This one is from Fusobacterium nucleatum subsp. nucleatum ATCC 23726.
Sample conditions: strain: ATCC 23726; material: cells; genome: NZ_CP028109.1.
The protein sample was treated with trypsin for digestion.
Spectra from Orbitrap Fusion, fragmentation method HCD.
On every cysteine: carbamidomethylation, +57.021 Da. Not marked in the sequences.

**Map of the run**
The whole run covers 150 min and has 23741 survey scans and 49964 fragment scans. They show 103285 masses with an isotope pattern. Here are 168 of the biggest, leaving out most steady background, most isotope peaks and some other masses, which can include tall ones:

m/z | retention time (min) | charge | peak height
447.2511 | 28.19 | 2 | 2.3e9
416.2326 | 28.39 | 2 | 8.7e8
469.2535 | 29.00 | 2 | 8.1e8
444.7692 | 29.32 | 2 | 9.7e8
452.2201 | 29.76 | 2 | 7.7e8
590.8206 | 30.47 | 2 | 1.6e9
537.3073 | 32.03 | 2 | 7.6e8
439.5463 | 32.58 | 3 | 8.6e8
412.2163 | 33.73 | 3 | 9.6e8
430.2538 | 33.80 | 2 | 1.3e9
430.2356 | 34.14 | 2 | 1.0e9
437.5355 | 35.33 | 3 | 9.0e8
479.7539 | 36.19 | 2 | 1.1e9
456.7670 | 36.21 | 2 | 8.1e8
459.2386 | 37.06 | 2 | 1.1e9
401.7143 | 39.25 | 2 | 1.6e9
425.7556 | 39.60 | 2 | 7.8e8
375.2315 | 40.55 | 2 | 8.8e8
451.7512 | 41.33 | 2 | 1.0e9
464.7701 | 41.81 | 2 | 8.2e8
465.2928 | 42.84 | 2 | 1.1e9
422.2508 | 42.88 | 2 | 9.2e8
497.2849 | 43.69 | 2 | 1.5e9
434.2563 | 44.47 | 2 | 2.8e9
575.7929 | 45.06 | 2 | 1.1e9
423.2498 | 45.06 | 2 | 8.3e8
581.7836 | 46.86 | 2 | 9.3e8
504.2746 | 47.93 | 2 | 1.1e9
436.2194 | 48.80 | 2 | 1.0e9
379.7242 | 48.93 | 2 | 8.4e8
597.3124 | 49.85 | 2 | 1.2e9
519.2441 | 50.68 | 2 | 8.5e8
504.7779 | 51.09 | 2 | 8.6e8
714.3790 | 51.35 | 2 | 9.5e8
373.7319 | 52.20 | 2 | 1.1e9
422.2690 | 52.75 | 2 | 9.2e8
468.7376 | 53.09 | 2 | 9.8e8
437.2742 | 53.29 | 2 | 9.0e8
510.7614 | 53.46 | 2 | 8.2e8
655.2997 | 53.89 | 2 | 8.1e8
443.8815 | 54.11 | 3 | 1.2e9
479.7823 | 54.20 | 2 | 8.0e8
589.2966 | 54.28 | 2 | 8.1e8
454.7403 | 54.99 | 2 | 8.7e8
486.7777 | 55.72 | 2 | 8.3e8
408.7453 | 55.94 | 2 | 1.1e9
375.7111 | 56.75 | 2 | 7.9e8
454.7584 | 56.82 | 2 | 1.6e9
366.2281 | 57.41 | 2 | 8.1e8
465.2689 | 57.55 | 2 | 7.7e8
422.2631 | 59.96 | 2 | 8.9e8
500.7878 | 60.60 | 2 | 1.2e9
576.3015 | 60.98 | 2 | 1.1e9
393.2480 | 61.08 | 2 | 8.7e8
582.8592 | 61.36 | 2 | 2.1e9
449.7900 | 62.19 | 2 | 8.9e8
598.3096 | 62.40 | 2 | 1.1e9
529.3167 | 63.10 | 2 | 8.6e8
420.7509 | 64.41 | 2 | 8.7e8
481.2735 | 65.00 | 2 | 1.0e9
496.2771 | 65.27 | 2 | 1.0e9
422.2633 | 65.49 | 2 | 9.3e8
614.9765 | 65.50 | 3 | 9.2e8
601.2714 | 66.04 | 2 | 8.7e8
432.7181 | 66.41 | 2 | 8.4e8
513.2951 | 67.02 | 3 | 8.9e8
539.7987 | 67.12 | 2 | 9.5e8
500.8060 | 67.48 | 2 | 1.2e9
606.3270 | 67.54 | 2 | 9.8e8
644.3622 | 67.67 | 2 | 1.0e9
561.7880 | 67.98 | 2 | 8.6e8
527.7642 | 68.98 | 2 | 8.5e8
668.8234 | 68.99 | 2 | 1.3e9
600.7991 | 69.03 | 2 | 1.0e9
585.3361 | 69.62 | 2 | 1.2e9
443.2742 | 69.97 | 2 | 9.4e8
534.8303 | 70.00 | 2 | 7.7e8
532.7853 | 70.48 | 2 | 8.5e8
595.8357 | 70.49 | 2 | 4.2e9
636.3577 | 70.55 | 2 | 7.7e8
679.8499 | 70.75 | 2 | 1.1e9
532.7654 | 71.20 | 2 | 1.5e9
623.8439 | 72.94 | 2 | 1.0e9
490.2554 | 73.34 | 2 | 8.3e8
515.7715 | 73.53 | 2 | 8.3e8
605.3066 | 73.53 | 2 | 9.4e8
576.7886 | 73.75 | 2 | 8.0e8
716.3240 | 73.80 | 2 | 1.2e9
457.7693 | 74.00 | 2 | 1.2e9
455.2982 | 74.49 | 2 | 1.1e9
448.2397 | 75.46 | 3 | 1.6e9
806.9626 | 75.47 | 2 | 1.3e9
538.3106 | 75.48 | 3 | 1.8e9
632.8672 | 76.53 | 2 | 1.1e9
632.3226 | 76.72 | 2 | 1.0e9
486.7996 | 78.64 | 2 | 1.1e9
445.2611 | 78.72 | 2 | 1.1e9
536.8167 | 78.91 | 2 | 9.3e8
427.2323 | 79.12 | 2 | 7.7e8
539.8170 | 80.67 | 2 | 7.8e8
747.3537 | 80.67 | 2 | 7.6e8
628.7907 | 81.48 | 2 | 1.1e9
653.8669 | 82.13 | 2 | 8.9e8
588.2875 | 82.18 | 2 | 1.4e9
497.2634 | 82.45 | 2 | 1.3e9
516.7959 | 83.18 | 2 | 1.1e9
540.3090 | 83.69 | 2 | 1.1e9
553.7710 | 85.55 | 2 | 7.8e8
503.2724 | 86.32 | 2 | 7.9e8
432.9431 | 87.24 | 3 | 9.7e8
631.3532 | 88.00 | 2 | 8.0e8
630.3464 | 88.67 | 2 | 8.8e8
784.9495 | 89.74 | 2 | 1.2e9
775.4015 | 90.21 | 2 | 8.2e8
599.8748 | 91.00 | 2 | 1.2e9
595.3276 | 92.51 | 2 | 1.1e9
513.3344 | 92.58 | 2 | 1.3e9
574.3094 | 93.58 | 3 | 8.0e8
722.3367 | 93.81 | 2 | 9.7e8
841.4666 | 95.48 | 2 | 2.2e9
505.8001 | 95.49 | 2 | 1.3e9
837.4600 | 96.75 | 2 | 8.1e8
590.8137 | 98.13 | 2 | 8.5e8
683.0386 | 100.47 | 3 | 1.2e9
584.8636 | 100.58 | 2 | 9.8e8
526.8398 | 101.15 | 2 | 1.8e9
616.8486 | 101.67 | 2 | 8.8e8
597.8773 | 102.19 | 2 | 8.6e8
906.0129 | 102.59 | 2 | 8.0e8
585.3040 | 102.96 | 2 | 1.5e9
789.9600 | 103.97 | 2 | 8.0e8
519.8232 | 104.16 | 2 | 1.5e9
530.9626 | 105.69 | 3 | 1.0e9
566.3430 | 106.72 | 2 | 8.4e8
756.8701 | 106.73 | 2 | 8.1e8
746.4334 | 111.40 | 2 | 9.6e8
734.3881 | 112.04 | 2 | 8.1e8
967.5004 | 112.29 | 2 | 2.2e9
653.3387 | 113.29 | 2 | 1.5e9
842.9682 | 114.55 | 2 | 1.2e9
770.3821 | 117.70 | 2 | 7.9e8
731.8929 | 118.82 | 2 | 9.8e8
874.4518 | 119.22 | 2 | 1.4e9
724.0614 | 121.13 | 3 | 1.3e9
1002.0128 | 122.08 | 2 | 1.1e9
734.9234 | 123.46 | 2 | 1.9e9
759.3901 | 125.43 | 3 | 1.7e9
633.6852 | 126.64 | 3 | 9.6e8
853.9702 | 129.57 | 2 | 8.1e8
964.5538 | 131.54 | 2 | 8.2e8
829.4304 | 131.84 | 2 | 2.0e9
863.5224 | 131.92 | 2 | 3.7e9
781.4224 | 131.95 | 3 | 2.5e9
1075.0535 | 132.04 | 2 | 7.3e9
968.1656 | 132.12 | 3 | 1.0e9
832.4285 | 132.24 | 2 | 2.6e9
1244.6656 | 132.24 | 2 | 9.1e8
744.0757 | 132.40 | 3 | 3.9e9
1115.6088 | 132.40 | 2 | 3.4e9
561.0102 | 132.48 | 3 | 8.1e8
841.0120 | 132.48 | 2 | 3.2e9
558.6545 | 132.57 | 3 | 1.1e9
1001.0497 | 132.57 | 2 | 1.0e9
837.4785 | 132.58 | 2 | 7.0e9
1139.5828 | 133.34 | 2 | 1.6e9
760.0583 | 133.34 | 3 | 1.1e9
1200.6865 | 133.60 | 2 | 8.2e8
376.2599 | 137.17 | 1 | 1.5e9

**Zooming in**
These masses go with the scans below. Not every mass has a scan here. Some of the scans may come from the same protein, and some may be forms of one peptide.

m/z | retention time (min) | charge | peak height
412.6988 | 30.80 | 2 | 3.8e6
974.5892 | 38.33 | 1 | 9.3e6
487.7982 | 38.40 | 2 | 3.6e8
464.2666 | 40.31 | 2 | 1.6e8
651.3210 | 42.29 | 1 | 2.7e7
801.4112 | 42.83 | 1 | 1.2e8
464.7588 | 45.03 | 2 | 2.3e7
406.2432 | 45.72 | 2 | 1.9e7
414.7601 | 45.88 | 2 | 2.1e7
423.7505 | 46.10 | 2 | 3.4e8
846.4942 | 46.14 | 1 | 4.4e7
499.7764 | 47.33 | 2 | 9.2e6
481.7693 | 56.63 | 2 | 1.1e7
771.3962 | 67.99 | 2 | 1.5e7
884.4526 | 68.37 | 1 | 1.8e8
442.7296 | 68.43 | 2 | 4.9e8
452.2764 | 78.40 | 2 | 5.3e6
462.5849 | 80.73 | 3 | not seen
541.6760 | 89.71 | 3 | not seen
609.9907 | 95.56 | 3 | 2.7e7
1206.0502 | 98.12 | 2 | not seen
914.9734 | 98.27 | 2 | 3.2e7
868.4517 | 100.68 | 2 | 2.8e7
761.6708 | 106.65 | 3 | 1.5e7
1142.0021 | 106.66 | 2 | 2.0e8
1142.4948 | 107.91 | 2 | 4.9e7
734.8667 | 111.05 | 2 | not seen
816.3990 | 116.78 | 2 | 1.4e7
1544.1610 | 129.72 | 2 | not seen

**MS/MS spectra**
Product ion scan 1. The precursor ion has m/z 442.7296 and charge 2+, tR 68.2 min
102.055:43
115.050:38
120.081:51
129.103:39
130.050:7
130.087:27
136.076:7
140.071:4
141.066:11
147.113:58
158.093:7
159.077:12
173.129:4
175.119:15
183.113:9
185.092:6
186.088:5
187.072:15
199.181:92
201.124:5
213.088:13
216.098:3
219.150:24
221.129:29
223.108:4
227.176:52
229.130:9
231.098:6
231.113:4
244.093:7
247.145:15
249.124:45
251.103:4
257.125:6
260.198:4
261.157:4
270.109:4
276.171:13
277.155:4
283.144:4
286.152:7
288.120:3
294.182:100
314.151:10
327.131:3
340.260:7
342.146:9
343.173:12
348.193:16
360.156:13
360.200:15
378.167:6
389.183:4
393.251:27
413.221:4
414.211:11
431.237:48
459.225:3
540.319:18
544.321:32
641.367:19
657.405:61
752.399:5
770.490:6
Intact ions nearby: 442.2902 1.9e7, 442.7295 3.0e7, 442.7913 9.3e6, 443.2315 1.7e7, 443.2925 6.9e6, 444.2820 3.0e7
Putative peptide: GGETFVFK, confident, 99%
From: UDP-N-acetylglucosamine 4,6-dehydratase (pseB, D5RFG3)
Fragment assignments:
102.055  immonium E
115.050  b(2)
120.081  immonium F
129.103  y(1)-H2O
130.087  y(1)-NH3
147.113  y(1)
216.098  a(3)
244.093  b(3)
270.109  GET-H2O internal
276.171  y(2)-H2O
277.155  y(2)-NH3
288.120  GET internal
294.182  y(2)
327.131  b(4)-H2O
348.193  TFV internal
360.156  ETF-H2O internal
378.167  ETF internal
393.251  y(3)
540.319  y(4)
641.367  y(5)
752.399  y(6)-H2O

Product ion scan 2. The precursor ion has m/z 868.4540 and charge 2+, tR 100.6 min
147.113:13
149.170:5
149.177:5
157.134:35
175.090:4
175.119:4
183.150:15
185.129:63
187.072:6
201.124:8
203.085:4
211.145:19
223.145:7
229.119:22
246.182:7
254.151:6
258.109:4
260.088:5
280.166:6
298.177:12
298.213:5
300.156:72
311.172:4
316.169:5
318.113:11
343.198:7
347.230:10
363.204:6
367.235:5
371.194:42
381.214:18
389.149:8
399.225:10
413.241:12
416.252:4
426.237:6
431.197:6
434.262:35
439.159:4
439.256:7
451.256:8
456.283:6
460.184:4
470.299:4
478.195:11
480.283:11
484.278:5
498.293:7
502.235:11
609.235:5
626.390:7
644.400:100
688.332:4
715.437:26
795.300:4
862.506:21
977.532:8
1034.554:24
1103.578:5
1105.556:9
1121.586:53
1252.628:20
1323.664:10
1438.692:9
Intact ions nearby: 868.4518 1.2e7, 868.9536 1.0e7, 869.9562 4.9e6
Putative peptide: IALDAMSGDFAPISTVK, confident, 99%
From: Phosphate acyltransferase (plsX, Q8RGX8)
Fragment assignments:
147.113  y(1)
157.134  a(2)
175.090  AM-CO internal
183.150  PI-CO internal
185.129  b(2)
187.072  DA internal
201.124  IS internal
203.085  AM internal
211.145  PI internal
229.119  LD internal
246.182  y(2)
260.088  SGD internal
280.166  PIS-H2O internal
298.177  PIS internal
298.213  b(3)
300.156  ALD internal
316.169  FAP internal
318.113  DAM internal
347.230  y(3)
371.194  ALDA internal
399.225  PIST internal
413.241  b(4)
416.252  y(4)-H2O
431.197  LDAM internal
434.262  y(4)
456.283  a(5)
484.278  b(5)
498.293  PISTV internal
626.390  y(6)-H2O
644.400  y(6)
715.437  y(7)
862.506  y(8)
977.532  y(9)
1034.554  y(10)
1103.578  y(11)-H2O
1121.586  y(11)
1252.628  y(12)
1323.664  y(13)
1438.692  y(14)

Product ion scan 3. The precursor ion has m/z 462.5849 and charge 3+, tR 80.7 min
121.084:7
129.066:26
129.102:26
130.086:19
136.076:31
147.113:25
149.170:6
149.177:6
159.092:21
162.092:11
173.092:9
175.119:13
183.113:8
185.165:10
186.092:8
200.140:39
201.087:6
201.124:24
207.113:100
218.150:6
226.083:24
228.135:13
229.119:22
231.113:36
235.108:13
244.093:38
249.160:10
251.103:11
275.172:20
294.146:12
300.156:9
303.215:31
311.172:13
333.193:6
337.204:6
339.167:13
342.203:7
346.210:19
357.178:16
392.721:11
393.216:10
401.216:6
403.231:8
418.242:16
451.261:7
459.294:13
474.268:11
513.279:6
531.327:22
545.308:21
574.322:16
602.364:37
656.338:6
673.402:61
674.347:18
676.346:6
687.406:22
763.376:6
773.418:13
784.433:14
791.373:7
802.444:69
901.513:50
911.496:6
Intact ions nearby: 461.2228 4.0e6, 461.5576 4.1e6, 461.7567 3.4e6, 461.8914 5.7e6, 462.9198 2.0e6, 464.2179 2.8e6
Putative peptide: GAENIVEAAIDRK, confident, 99%
From: UDP-N-acetylglucosamine 4,6-dehydratase (pseB, D5RFG3)
Fragment assignments:
129.066  b(2)
129.102  y(1)-H2O
130.086  y(1)-NH3
147.113  y(1)
300.156  VEA internal
303.215  y(2)
337.204  y(6)++
339.167  ENI-H2O internal
342.203  IVE internal
357.178  ENI internal
392.721  y(7)-H2O++
393.216  y(7)-NH3++
401.216  y(3)-NH3
418.242  y(3)
451.261  y(8)++
531.327  y(4)
602.364  y(5)
673.402  y(6)
784.433  y(7)-H2O
802.444  y(7)
901.513  y(8)

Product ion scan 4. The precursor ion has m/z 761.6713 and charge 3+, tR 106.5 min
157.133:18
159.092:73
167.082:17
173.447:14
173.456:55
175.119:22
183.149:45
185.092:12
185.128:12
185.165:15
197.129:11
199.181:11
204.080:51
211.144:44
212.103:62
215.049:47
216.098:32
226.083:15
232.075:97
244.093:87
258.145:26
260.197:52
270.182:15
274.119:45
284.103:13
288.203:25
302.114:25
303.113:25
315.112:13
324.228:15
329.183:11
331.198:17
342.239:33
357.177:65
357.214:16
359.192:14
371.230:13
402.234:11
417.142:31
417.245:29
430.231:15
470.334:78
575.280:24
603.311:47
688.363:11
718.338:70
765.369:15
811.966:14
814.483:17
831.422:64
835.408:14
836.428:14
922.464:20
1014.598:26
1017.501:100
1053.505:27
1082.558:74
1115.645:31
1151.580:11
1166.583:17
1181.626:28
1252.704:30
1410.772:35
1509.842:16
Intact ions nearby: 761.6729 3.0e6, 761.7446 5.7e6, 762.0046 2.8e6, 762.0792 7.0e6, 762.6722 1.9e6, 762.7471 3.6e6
Putative peptide: DWDYNSGTNNVWLDADELR, confident, 99%
From: UDP-N-acetylglucosamine 4,6-dehydratase (pseB, D5RFG3)
Fragment assignments:
159.092  immonium W
175.119  y(1)
274.119  a(2)
284.103  b(2)-H2O
288.203  y(2)
302.114  b(2)
417.142  b(3)
417.245  y(3)
603.311  y(5)
718.338  y(6)
831.422  y(7)
1017.501  y(8)
Apparently also in the isolation window: ACATTGVIVSAHTSLGTWPILK, charge 3, m/z 761.74; its peaks: b(2) 232.075, y(2) 260.197, b(3) 303.113, y(4) 470.334, y(7) 814.483, y(9) 1014.598, y(10) 1115.645, y(11) 1252.704, y(13) 1410.772, y(14) 1509.842

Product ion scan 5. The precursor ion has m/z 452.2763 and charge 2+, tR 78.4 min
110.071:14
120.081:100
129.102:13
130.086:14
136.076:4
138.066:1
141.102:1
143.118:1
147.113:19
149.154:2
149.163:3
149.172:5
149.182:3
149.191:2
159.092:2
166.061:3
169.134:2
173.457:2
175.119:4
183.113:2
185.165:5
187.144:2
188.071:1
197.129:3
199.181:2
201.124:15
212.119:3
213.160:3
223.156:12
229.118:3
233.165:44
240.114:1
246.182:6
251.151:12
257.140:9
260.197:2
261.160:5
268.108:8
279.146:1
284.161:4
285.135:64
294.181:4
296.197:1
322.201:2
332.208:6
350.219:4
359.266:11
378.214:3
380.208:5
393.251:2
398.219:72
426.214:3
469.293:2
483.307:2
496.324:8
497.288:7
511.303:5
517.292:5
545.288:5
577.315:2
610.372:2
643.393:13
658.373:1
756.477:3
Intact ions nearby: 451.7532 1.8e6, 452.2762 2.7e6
Putative peptide: FIFHIVK, confident, 99%
From: Phosphate acyltransferase (plsX, Q8RGX8)
Fragment assignments:
110.071  immonium H
120.081  immonium F
129.102  y(1)-H2O
130.086  y(1)-NH3
147.113  y(1)
185.165  IV-CO internal
213.160  IV internal
223.156  HI-CO internal
233.165  a(2)
246.182  y(2)
251.151  HI internal
257.140  FH-CO internal
261.160  b(2)
285.135  FH internal
322.201  y(5)++
350.219  HIV internal
359.266  y(3)
398.219  IFH internal
496.324  y(4)
497.288  FHIV internal
511.303  IFHI internal
517.292  a(4)
545.288  b(4)
643.393  y(5)
658.373  b(5)
756.477  y(6)

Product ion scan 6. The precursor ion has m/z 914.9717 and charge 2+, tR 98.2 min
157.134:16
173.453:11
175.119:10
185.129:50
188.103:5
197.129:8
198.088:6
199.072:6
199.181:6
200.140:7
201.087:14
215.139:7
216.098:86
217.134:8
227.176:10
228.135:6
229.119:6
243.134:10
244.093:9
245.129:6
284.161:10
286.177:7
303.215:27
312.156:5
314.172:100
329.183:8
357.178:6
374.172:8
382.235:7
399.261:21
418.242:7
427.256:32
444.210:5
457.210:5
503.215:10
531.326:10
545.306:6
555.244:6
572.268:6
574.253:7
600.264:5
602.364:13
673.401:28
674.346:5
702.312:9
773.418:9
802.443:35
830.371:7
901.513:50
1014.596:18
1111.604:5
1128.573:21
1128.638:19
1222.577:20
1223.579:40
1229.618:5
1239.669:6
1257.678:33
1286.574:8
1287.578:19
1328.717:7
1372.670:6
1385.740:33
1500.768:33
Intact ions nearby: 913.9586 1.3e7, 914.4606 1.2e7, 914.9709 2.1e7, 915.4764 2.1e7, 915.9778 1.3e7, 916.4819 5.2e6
Compared with scan 3, the neutral mass is about 443.20 Da heavier. The peaks in common include scan 3's y(2), y(3), y(4), y(5), y(6), y(7) and y(8). Shifted by that mass: scan 3's b(2) to 572.268 (b(6) here).
Putative peptide: TNIN[Deamidated]GAENIVEAAIDRK, confident, 99%
From: UDP-N-acetylglucosamine 4,6-dehydratase (pseB, D5RFG3)
Fragment assignments:
157.134  AI-CO internal
185.129  AI internal
188.103  a(2)
198.088  b(2)-H2O
199.072  b(2)-NH3
200.140  NI-CO internal
201.087  AE internal
216.098  b(2)
228.135  NI internal
229.119  IN[Deamidated] internal
244.093  EN internal
303.215  y(2)
312.156  b(3)-NH3
329.183  b(3)
357.178  ENI internal
418.242  y(3)
444.210  b(4)
531.326  y(4)
555.244  b(6)-NH3
572.268  b(6)
602.364  y(5)
673.401  y(6)
802.443  y(7)
901.513  y(8)
1014.596  y(9)
1111.604  y(10)-NH3
1128.638  y(10)
1239.669  y(11)-H2O
1257.678  y(11)
1328.717  y(12)
1385.740  y(13)
1500.768  y(14)

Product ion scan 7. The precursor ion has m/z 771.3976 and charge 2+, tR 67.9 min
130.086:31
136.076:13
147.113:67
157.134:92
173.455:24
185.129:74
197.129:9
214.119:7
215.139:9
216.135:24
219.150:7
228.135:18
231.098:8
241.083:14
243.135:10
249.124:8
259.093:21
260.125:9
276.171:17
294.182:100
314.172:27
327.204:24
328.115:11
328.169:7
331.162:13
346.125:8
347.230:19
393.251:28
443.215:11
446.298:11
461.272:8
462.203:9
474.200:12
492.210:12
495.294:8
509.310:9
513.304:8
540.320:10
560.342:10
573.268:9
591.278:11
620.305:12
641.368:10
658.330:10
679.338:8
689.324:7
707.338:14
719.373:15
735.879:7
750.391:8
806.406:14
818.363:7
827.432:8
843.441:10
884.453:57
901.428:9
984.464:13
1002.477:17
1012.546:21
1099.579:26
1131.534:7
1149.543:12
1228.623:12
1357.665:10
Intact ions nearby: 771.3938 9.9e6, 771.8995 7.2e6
Compared with scan 1, this peptide measures about 657.34 Da heavier. Recurring here: scan 1's y(1), y(2), y(3), y(4) and y(5). Shifted by that mass: that scan's b(3) to 901.428 (b(9) here).
Putative peptide: ALEESKGGETFVFK, confident, 99%
From: UDP-N-acetylglucosamine 4,6-dehydratase (pseB, D5RFG3)
Fragment assignments:
130.086  y(1)-NH3
147.113  y(1)
157.134  a(2)
185.129  b(2)
215.139  LE-CO internal
216.135  SK internal
231.098  ET internal
241.083  EE-H2O internal
243.135  LE internal
249.124  TF internal
259.093  EE internal
276.171  y(2)-H2O
294.182  y(2)
314.172  b(3)
328.115  EES-H2O internal
346.125  EES internal
393.251  y(3)
443.215  b(4)
540.320  y(4)
641.368  y(5)
679.338  y(12)++
735.879  y(13)++
827.432  y(7)
884.453  y(8)
901.428  b(9)
984.464  b(10)-H2O
1002.477  b(10)
1012.546  y(9)
1099.579  y(10)
1131.534  b(11)-H2O
1149.543  b(11)
1228.623  y(11)
1357.665  y(12)

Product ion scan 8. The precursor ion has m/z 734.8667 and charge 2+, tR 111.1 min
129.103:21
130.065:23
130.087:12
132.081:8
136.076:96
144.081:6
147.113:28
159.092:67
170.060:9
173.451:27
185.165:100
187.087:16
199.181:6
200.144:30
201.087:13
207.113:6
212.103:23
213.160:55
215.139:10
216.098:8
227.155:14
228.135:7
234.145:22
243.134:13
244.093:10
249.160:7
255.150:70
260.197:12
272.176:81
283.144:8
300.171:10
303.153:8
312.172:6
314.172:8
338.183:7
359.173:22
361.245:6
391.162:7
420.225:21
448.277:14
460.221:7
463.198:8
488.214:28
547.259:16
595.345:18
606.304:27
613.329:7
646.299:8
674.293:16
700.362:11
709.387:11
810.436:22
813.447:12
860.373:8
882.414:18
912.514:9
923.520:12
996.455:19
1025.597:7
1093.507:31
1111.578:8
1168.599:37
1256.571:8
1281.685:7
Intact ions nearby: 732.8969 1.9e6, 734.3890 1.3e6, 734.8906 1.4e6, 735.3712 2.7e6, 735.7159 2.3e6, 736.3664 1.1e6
Putative peptide: VIYPNFEWWSK, confident, 99%
From: UDP-N-acetylglucosamine 4,6-dehydratase (pseB, D5RFG3)
Fragment assignments:
129.103  y(1)-H2O
130.087  y(1)-NH3
136.076  immonium Y
147.113  y(1)
159.092  immonium W
185.165  a(2)
212.103  PN internal
213.160  b(2)
234.145  y(2)
359.173  y(5)-H2O++
391.162  NFE internal
420.225  y(3)
463.198  FEW internal
488.214  PNFE internal
547.259  y(8)++
606.304  y(4)
674.293  PNFEW internal
860.373  PNFEWW internal
882.414  y(6)
996.455  y(7)
1093.507  y(8)
1256.571  y(9)

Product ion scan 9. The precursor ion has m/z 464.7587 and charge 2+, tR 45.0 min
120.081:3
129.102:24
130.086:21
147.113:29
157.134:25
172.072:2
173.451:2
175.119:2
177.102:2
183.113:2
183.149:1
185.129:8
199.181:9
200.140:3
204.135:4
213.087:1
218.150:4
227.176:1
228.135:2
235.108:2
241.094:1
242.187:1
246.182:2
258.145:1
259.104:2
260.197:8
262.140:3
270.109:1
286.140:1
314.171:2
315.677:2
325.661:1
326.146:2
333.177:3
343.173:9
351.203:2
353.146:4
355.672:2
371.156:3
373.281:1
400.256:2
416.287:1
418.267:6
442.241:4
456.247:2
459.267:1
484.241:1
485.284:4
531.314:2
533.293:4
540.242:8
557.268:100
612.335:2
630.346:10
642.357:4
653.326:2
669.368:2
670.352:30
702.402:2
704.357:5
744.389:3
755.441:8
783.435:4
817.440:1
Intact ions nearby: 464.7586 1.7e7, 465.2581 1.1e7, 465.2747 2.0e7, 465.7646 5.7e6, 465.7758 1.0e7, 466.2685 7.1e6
Putative peptide: ALNPN[Deamidated]GTIK, confident, 99%
From: UDP-N-acetylglucosamine 4,6-dehydratase (pseB, D5RFG3)
Fragment assignments:
129.102  y(1)-H2O
130.086  y(1)-NH3
147.113  y(1)
157.134  a(2)
185.129  b(2)
242.187  y(2)-H2O
258.145  y(5)-H2O++
260.197  y(2)
270.109  PN[Deamidated]G internal
315.677  y(6)++
371.156  PN[Deamidated]GT internal
400.256  y(4)-H2O
418.267  y(4)
456.247  precursor-NH3++
484.241  PN[Deamidated]GTI internal
533.293  y(5)
612.335  y(6)-H2O
630.346  y(6)
744.389  y(7)

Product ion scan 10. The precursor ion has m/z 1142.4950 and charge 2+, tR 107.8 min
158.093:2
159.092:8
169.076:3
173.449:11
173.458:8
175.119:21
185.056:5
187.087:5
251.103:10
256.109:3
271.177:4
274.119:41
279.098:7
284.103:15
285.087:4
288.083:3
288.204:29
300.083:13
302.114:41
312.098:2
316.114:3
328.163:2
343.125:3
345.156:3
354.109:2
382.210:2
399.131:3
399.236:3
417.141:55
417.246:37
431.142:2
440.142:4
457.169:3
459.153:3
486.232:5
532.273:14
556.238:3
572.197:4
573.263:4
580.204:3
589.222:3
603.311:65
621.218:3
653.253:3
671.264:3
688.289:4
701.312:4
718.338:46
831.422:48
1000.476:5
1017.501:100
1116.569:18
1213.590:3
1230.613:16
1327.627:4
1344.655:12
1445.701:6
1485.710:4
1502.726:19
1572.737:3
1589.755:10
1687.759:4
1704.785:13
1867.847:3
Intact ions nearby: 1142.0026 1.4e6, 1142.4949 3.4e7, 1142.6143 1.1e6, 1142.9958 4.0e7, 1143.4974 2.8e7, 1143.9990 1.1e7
Relative to scan 4, this peptide measures about 0.98 Da heavier. The peaks in common include scan 4's b(3), y(1), y(2), y(3), y(5), y(6), y(7) and y(8).
Putative peptide: DWDYN[Deamidated]SGTNNVWLDADELR, confident, 99%
From: UDP-N-acetylglucosamine 4,6-dehydratase (pseB, D5RFG3)
Fragment assignments:
158.093  y(1)-NH3
159.092  immonium W
175.119  y(1)
251.103  DY-CO internal
271.177  y(2)-NH3
274.119  a(2)
279.098  DY internal
284.103  b(2)-H2O
288.204  y(2)
302.114  b(2)
316.114  ADE internal
328.163  NNV internal
399.131  b(3)-H2O
399.236  y(3)-H2O
417.141  b(3)
417.246  y(3)
431.142  DADE internal
486.232  WLDA internal
532.273  y(4)
580.204  b(4)
603.311  y(5)
701.312  y(6)-NH3
718.338  y(6)
831.422  y(7)
1000.476  y(8)-NH3
1017.501  y(8)
1116.569  y(9)
1213.590  y(10)-NH3
1230.613  y(10)
1327.627  y(11)-NH3
1344.655  y(11)
1445.701  y(12)
1485.710  y(13)-NH3
1502.726  y(13)
1572.737  y(14)-NH3
1589.755  y(14)
1687.759  y(15)-NH3
1704.785  y(15)
1867.847  y(16)

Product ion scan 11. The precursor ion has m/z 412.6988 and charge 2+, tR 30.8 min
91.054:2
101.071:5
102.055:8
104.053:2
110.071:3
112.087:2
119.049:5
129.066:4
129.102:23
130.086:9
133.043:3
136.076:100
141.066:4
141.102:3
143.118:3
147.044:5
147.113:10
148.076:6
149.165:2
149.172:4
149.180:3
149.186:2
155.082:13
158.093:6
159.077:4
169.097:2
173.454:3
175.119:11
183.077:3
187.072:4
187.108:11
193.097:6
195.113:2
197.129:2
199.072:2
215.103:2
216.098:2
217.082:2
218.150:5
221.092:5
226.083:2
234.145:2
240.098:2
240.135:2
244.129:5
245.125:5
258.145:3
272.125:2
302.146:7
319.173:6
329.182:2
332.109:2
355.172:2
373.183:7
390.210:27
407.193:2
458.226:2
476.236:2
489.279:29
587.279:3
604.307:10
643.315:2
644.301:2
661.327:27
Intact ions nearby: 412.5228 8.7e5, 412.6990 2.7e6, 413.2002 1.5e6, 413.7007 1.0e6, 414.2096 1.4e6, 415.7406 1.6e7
Putative peptide: YGN[Deamidated]VAGSR, confident, 99%
From: UDP-N-acetylglucosamine 4,6-dehydratase (pseB, D5RFG3)
Fragment assignments:
101.071  AG-CO internal
112.087  immonium R-NH3
129.066  AG internal
136.076  immonium Y
158.093  y(1)-NH3
175.119  y(1)
187.108  N[Deamidated]V-CO internal
193.097  a(2)
215.103  N[Deamidated]V internal
216.098  AGS internal
221.092  b(2)
245.125  y(2)-NH3
272.125  GN[Deamidated]V internal
302.146  y(3)-NH3
319.173  y(3)
373.183  y(4)-NH3
390.210  y(4)
489.279  y(5)
587.279  y(6)-NH3
604.307  y(6)
643.315  y(7)-H2O
644.301  y(7)-NH3
661.327  y(7)

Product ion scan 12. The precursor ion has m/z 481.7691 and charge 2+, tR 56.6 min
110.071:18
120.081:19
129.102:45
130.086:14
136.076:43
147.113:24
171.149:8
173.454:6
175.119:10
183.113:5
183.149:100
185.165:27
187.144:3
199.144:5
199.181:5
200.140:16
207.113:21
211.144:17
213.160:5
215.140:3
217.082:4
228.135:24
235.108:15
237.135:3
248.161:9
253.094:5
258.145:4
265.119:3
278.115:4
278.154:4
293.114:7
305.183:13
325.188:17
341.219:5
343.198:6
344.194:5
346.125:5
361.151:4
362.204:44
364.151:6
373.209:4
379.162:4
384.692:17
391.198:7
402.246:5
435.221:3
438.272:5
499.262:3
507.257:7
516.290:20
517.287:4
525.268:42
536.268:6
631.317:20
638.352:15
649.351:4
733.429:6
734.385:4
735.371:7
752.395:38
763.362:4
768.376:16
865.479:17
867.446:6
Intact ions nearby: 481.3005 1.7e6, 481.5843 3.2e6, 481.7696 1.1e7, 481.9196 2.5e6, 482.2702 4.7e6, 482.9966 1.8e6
Putative peptide: PINLYGGTK, confident, 99%
From: UDP-N-acetylglucosamine 4,6-dehydratase (pseB, D5RFG3)
Fragment assignments:
129.102  y(1)-H2O
130.086  y(1)-NH3
136.076  immonium Y
147.113  y(1)
183.149  a(2)
200.140  IN-CO internal
211.144  b(2)
228.135  IN internal
248.161  y(2)
278.115  YGG internal
305.183  y(3)
325.188  b(3)
341.219  INL internal
344.194  y(4)-H2O
362.204  y(4)
379.162  YGGT internal
391.198  NLY internal
438.272  b(4)
507.257  y(5)-H2O
525.268  y(5)
638.352  y(6)
734.385  y(7)-H2O
735.371  y(7)-NH3
752.395  y(7)
865.479  y(8)

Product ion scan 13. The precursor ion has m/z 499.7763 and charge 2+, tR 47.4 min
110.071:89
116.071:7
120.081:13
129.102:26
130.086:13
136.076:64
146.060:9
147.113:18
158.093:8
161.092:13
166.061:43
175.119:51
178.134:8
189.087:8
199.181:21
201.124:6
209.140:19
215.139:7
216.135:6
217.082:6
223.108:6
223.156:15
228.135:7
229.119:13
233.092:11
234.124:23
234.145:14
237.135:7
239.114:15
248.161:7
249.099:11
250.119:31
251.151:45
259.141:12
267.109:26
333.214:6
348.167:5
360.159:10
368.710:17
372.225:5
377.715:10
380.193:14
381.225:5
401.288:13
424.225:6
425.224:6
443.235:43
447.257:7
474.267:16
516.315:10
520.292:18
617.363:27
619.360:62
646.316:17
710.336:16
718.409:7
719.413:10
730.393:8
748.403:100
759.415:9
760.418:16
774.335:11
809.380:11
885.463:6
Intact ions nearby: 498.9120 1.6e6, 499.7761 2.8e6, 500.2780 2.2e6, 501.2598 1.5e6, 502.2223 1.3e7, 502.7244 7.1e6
Putative peptide: IHEVMITR, confident, 99%
From: UDP-N-acetylglucosamine 4,6-dehydratase (pseB, D5RFG3)
Fragment assignments:
110.071  immonium H
158.093  y(1)-NH3
175.119  y(1)
201.124  EV-CO internal
215.139  IT internal
223.156  a(2)
229.119  EV internal
239.114  HE-CO internal
249.099  HE-H2O internal
251.151  b(2)
259.141  y(2)-NH3
267.109  HE internal
360.159  EVM internal
372.225  y(3)-NH3
380.193  b(3)
443.235  y(7)++
520.292  y(4)
619.360  y(5)
730.393  y(6)-H2O
748.403  y(6)
885.463  y(7)

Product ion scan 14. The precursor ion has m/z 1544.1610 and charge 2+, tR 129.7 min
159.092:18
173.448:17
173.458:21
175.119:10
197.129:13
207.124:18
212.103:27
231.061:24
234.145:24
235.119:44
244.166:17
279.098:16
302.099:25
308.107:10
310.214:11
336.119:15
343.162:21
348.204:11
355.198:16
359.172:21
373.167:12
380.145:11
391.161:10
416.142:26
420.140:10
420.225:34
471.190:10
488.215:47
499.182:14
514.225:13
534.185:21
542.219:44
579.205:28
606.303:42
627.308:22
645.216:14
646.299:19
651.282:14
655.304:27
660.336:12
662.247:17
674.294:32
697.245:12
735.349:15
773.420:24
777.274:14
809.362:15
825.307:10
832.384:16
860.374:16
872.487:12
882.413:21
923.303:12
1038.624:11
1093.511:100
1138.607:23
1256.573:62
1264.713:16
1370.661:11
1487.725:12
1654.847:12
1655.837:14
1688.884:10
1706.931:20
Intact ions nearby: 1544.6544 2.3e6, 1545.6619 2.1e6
Against scan 8, the neutral mass is about 1618.59 Da heavier. The peaks in common include scan 8's y(2), y(3), y(4), y(6), y(8) and y(9).
Putative peptide: DDANYTYDYGDYYVIYPNFEWWSK, fairly confident, 90%
From: UDP-N-acetylglucosamine 4,6-dehydratase (pseB, D5RFG3)
Fragment assignments:
159.092  immonium W
231.061  b(2)
234.145  y(2)
302.099  b(3)
336.119  DYG internal
359.172  PNF internal
380.145  TYD internal
391.161  NFE internal
416.142  b(4)
420.225  y(3)
488.215  PNFE internal
499.182  YDYG internal
579.205  b(5)
606.303  y(4)
662.247  b(6)-H2O
674.294  PNFEW internal
735.349  y(5)
825.307  b(7)-H2O
860.374  PNFEWW internal
882.413  y(6)
1093.511  y(8)
1256.573  y(9)

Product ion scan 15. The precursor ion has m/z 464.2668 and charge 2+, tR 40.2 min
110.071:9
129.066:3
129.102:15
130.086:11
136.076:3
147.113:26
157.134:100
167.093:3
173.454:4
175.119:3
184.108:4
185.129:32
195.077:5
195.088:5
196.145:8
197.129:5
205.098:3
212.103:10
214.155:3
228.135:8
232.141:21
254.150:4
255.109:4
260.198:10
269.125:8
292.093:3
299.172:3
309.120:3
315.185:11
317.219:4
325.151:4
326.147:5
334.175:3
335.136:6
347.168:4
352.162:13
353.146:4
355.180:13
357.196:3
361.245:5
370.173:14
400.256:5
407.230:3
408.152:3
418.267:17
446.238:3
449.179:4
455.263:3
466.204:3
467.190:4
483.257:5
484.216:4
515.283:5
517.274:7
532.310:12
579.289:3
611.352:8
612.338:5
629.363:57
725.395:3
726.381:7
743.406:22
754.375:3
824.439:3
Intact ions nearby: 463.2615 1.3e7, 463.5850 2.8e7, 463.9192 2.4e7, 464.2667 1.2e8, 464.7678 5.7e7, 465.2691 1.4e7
Compared with scan 9, this peptide measures about 0.98 Da lighter. The peaks in common include scan 9's b(2), y(1), y(2) and y(4). Shifted by that mass, divided by the ion's charge: that scan's y(5) to 532.310, y(6) to 629.363, y(6)++ to 315.185, y(7) to 743.406.
Putative peptide: ALNPNGTIK, confident, 99%
From: UDP-N-acetylglucosamine 4,6-dehydratase (pseB, D5RFG3)
Fragment assignments:
129.102  y(1)-H2O
130.086  y(1)-NH3
147.113  y(1)
157.134  a(2)
184.108  NP-CO internal
185.129  b(2)
212.103  NP internal
228.135  LN internal
260.198  y(2)
269.125  PNG internal
299.172  b(3)
315.185  y(6)++
326.147  NPN internal
361.245  y(3)
370.173  PNGT internal
400.256  y(4)-H2O
418.267  y(4)
455.263  precursor-H2O++
483.257  PNGTI internal
515.283  y(5)-NH3
532.310  y(5)
611.352  y(6)-H2O
612.338  y(6)-NH3
629.363  y(6)
725.395  y(7)-H2O
726.381  y(7)-NH3
743.406  y(7)

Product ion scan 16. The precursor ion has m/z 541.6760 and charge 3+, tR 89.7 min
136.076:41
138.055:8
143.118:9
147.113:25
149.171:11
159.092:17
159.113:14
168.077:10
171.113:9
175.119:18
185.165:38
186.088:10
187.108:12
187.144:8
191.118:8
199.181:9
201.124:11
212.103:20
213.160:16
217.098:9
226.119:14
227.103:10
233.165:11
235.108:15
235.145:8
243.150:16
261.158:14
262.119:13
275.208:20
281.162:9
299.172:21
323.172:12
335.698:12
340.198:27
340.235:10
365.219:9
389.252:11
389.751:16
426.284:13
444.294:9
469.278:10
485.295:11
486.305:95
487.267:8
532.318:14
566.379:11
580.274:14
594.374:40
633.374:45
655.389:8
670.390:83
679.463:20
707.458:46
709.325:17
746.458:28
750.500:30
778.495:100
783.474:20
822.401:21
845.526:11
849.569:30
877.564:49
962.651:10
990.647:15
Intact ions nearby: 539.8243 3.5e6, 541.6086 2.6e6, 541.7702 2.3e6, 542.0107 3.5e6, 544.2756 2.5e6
Putative peptide: GVLRPAIAVLFPNKK, confident, 99%
From: Phosphate acyltransferase (plsX, Q8RGX8)
Fragment assignments:
143.118  AV-CO internal
147.113  y(1)
171.113  AV internal
185.165  VL-CO internal
212.103  PN internal
213.160  VL internal
235.145  y(4)-NH3++
275.208  y(2)
340.198  PNK internal
365.219  y(6)-NH3++
389.252  y(3)
389.751  b(8)++
426.284  b(4)
469.278  y(4)-NH3
486.305  y(4)
487.267  FPNK internal
566.379  a(6)
594.374  b(6)
633.374  y(5)
679.463  a(7)
707.458  b(7)
746.458  y(6)
750.500  a(8)
778.495  b(8)
845.526  y(7)
849.569  a(9)
877.564  b(9)
962.651  a(10)
990.647  b(10)
Apparently also in the isolation window: QGIIPELVGR, charge 2, m/z 541.32; its peaks: y(1) 175.119, b(2) 186.088, b(3) 299.172, y(4) 444.294, y(6) 670.390, y(7) 783.474

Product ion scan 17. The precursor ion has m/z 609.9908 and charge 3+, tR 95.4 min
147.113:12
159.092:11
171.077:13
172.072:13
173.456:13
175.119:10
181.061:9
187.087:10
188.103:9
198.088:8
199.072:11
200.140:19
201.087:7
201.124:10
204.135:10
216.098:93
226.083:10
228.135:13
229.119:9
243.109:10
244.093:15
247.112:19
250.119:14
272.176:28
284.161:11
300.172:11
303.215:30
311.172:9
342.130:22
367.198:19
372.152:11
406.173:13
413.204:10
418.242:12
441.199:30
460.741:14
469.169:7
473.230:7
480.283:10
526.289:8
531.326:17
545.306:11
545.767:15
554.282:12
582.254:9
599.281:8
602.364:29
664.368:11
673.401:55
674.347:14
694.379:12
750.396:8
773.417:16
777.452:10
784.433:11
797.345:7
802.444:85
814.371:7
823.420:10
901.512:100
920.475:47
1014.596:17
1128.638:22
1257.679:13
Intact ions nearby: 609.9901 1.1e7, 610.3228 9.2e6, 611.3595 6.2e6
Against scan 6, this peptide measures about 0.98 Da lighter. Shared peaks include that scan's y(4), y(5), y(6), y(7), y(8), y(9), y(10) and y(11).
Putative peptide: TNINGAENIVEAAIDRK, confident, 99%
From: UDP-N-acetylglucosamine 4,6-dehydratase (pseB, D5RFG3)
Fragment assignments:
147.113  y(1)
172.072  NG internal
188.103  a(2)
198.088  b(2)-H2O
199.072  b(2)-NH3
200.140  NI-CO internal
201.087  AE internal
201.124  VE-CO internal
216.098  b(2)
226.083  EN-H2O internal
228.135  NI internal
229.119  VE internal
243.109  NGA internal
244.093  EN internal
303.215  y(2)
311.172  b(3)-H2O
372.152  NGAE internal
418.242  y(3)
531.326  y(4)
602.364  y(5)
673.401  y(6)
750.396  y(14)++
784.433  y(7)-H2O
797.345  b(8)-NH3
802.444  y(7)
814.371  b(8)
901.512  y(8)
1014.596  y(9)
1128.638  y(10)
1257.679  y(11)

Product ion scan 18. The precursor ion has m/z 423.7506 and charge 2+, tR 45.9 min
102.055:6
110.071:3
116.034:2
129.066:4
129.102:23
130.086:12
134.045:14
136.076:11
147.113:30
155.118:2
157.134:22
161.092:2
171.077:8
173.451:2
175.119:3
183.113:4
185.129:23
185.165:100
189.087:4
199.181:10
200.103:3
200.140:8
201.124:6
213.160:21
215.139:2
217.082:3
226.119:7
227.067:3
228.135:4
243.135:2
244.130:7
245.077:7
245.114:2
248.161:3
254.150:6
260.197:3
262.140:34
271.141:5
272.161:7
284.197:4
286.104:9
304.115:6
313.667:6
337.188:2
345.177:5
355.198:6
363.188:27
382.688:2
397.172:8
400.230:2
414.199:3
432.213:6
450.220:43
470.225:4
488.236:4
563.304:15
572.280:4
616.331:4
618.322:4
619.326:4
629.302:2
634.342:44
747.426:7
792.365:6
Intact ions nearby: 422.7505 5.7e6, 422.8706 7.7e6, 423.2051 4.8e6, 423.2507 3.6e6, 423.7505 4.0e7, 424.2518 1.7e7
Putative peptide: VIALSTDK, confident, 99%
From: UDP-N-acetylglucosamine 4,6-dehydratase (pseB, D5RFG3)
Fragment assignments:
129.102  y(1)-H2O
130.086  y(1)-NH3
147.113  y(1)
157.134  IA-CO internal
161.092  ST-CO internal
171.077  ST-H2O internal
183.113  LS-H2O internal
185.129  IA internal
185.165  a(2)
189.087  ST internal
201.124  LS internal
213.160  b(2)
217.082  TD internal
244.130  y(2)-H2O
245.114  y(2)-NH3
254.150  ALS-H2O internal
262.140  y(2)
272.161  ALS internal
284.197  b(3)
286.104  STD-H2O internal
304.115  STD internal
345.177  y(3)-H2O
363.188  y(3)
432.213  y(4)-H2O
450.220  y(4)
563.304  y(5)
616.331  y(6)-H2O
634.342  y(6)
747.426  y(7)

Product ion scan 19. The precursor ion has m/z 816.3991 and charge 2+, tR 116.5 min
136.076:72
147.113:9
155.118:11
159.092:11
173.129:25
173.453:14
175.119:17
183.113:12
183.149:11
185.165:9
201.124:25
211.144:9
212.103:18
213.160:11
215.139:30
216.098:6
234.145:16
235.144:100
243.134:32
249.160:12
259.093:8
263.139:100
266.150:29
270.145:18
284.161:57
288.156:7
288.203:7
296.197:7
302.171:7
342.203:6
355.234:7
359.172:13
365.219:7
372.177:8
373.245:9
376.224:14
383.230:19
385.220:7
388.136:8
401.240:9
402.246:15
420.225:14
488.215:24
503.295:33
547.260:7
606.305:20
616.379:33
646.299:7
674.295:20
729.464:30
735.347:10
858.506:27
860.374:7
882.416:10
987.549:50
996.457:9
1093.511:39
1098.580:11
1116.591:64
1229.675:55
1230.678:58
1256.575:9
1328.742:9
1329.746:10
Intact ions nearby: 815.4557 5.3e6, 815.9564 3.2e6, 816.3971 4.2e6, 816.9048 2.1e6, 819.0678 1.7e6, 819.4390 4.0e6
Relative to scan 8, this peptide measures about 163.06 Da heavier. Recurring here: that scan's y(2), y(3), y(4), y(6), y(7), y(8), y(8)++ and y(9). Shifted by that mass: scan 8's b(2) to 376.224 (b(3) here).
Putative peptide: YVIYPNFEWWSK, confident, 99%
From: UDP-N-acetylglucosamine 4,6-dehydratase (pseB, D5RFG3)
Fragment assignments:
136.076  immonium Y
147.113  y(1)
159.092  immonium W
234.145  y(2)
235.144  a(2)
263.139  b(2)
359.172  PNF internal
376.224  b(3)
420.225  y(3)
488.215  PNFE internal
547.260  y(8)++
606.305  y(4)
674.295  PNFEW internal
735.347  y(5)
860.374  PNFEWW internal
882.416  y(6)
996.457  y(7)
1093.511  y(8)
1256.575  y(9)

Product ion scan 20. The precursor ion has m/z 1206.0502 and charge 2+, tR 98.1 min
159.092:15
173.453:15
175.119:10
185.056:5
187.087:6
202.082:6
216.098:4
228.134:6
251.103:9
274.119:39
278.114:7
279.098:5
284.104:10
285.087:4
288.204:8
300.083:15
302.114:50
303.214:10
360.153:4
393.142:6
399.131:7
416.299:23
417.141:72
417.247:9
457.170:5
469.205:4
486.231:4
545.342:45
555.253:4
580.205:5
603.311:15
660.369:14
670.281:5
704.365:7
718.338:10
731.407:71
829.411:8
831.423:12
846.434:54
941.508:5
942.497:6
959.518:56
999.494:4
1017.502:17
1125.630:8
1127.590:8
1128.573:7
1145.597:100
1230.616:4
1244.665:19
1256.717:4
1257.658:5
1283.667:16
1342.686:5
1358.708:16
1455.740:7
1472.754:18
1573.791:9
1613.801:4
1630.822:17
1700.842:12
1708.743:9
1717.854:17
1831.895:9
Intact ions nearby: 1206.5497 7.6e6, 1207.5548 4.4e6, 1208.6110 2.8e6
Relative to scan 4, this peptide measures about 128.09 Da heavier. Shared peaks include scan 4's b(2) and b(3). Moved by the same mass: scan 4's y(1) to 303.214 (y(2) here), y(2) to 416.299 (y(3) here), y(3) to 545.342 (y(4) here), y(5) to 731.407 (y(6) here), y(6) to 846.434 (y(7) here).
Putative peptide: DWDYNSGTNNVWLDADELRK, confident, 99%
From: UDP-N-acetylglucosamine 4,6-dehydratase (pseB, D5RFG3)
Fragment assignments:
159.092  immonium W
202.082  NS internal
216.098  TN internal
251.103  DY-CO internal
274.119  a(2)
278.114  YN internal
279.098  DY internal
284.104  b(2)-H2O
302.114  b(2)
303.214  y(2)
360.153  NSGT internal
393.142  DYN internal
399.131  b(3)-H2O
416.299  y(3)
417.141  b(3)
545.342  y(4)
580.205  b(4)
660.369  y(5)
731.407  y(6)
829.411  y(7)-NH3
846.434  y(7)
941.508  y(8)-H2O
942.497  y(8)-NH3
959.518  y(8)
1127.590  y(9)-H2O
1128.573  y(9)-NH3
1145.597  y(9)
1244.665  y(10)
1358.708  y(11)
1472.754  y(12)
1573.791  y(13)
1613.801  y(14)-NH3
1630.822  y(14)
1700.842  y(15)-NH3
1717.854  y(15)
1831.895  y(16)

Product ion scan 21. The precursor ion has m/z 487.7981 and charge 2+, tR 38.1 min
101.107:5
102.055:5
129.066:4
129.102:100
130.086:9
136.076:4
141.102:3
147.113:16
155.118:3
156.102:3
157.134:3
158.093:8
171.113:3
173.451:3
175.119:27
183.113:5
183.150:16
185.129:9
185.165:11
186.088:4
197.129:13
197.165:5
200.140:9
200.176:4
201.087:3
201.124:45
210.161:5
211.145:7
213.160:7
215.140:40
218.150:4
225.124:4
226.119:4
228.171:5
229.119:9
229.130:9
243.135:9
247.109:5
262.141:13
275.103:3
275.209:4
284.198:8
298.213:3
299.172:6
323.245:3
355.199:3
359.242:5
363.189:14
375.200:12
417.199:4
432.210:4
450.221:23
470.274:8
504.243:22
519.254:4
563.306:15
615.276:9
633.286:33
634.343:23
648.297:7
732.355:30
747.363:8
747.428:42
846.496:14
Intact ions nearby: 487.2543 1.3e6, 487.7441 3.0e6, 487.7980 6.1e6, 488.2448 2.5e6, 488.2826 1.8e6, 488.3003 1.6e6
Against scan 18, this peptide measures about 128.09 Da heavier. The peaks in common include scan 18's y(1), y(2), y(3), y(4), y(5), y(6) and y(7).
Putative peptide: KVIALSTDK, confident, 99%
From: UDP-N-acetylglucosamine 4,6-dehydratase (pseB, D5RFG3)
Fragment assignments:
101.107  a(1)
129.102  y(1)-H2O
130.086  y(1)-NH3
147.113  y(1)
200.176  a(2)
210.161  b(2)-H2O
211.145  b(2)-NH3
228.171  b(2)
262.141  y(2)
284.198  VIA internal
298.213  IAL internal
323.245  b(3)-H2O
363.189  y(3)
417.199  LSTD internal
432.210  y(4)-H2O
450.221  y(4)
563.306  y(5)
634.343  y(6)
747.428  y(7)
846.496  y(8)
Apparently also in the isolation window: EIVEEAER, charge 2, m/z 487.74; its peaks: y(1) 175.119, b(2) 243.135, y(3) 375.200, y(4) 504.243, y(5) 633.286, y(6) 732.355

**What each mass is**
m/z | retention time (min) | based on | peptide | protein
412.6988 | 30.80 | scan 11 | YGN[Deamidated]VAGSR | pseB
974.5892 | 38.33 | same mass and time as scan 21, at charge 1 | KVIALSTDK | pseB
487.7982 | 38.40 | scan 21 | KVIALSTDK | pseB
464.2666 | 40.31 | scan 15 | ALNPNGTIK | pseB
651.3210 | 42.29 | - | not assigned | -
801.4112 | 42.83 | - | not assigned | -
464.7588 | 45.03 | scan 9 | ALNPN[Deamidated]GTIK | pseB
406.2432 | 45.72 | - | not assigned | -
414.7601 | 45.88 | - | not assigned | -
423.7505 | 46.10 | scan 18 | VIALSTDK | pseB
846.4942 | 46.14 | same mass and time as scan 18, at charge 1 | VIALSTDK | pseB
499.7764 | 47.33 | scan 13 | IHEVMITR | pseB
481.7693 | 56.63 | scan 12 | PINLYGGTK | pseB
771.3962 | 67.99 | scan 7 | ALEESKGGETFVFK | pseB
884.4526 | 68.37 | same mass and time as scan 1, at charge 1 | GGETFVFK | pseB
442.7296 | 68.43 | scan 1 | GGETFVFK | pseB
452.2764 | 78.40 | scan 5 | FIFHIVK | plsX
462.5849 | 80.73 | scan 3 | GAENIVEAAIDRK | pseB
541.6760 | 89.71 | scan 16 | GVLRPAIAVLFPNKK | plsX
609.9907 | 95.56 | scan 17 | TNINGAENIVEAAIDRK | pseB
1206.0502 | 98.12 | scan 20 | DWDYNSGTNNVWLDADELRK | pseB
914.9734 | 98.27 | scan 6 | TNIN[Deamidated]GAENIVEAAIDRK | pseB
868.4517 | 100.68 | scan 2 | IALDAMSGDFAPISTVK | plsX
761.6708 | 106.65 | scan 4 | DWDYNSGTNNVWLDADELR | pseB
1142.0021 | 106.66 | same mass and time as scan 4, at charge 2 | DWDYNSGTNNVWLDADELR | pseB
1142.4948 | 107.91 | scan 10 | DWDYN[Deamidated]SGTNNVWLDADELR | pseB
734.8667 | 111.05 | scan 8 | VIYPNFEWWSK | pseB
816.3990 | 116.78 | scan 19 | YVIYPNFEWWSK | pseB
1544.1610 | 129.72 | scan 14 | DDANYTYDYGDYYVIYPNFEWWSK | pseB

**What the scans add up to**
- Scans 1, 3, 4, 6, 7, 8, 9, 10, 11, 12, 13, 14, 15, 17, 18, 19, 20 and 21: 15 peptides of UDP-N-acetylglucosamine 4,6-dehydratase (pseB, D5RFG3). These scans cover residues 107-123, 126-134, 138-146, 172-179, 221-234, 246-254, 264-295 and 308-327 of its 336 residues.
- Scans 2, 5 and 16: 3 peptides of Phosphate acyltransferase (plsX, Q8RGX8). These scans cover residues 3-19, 120-134 and 244-250 of its 332 residues.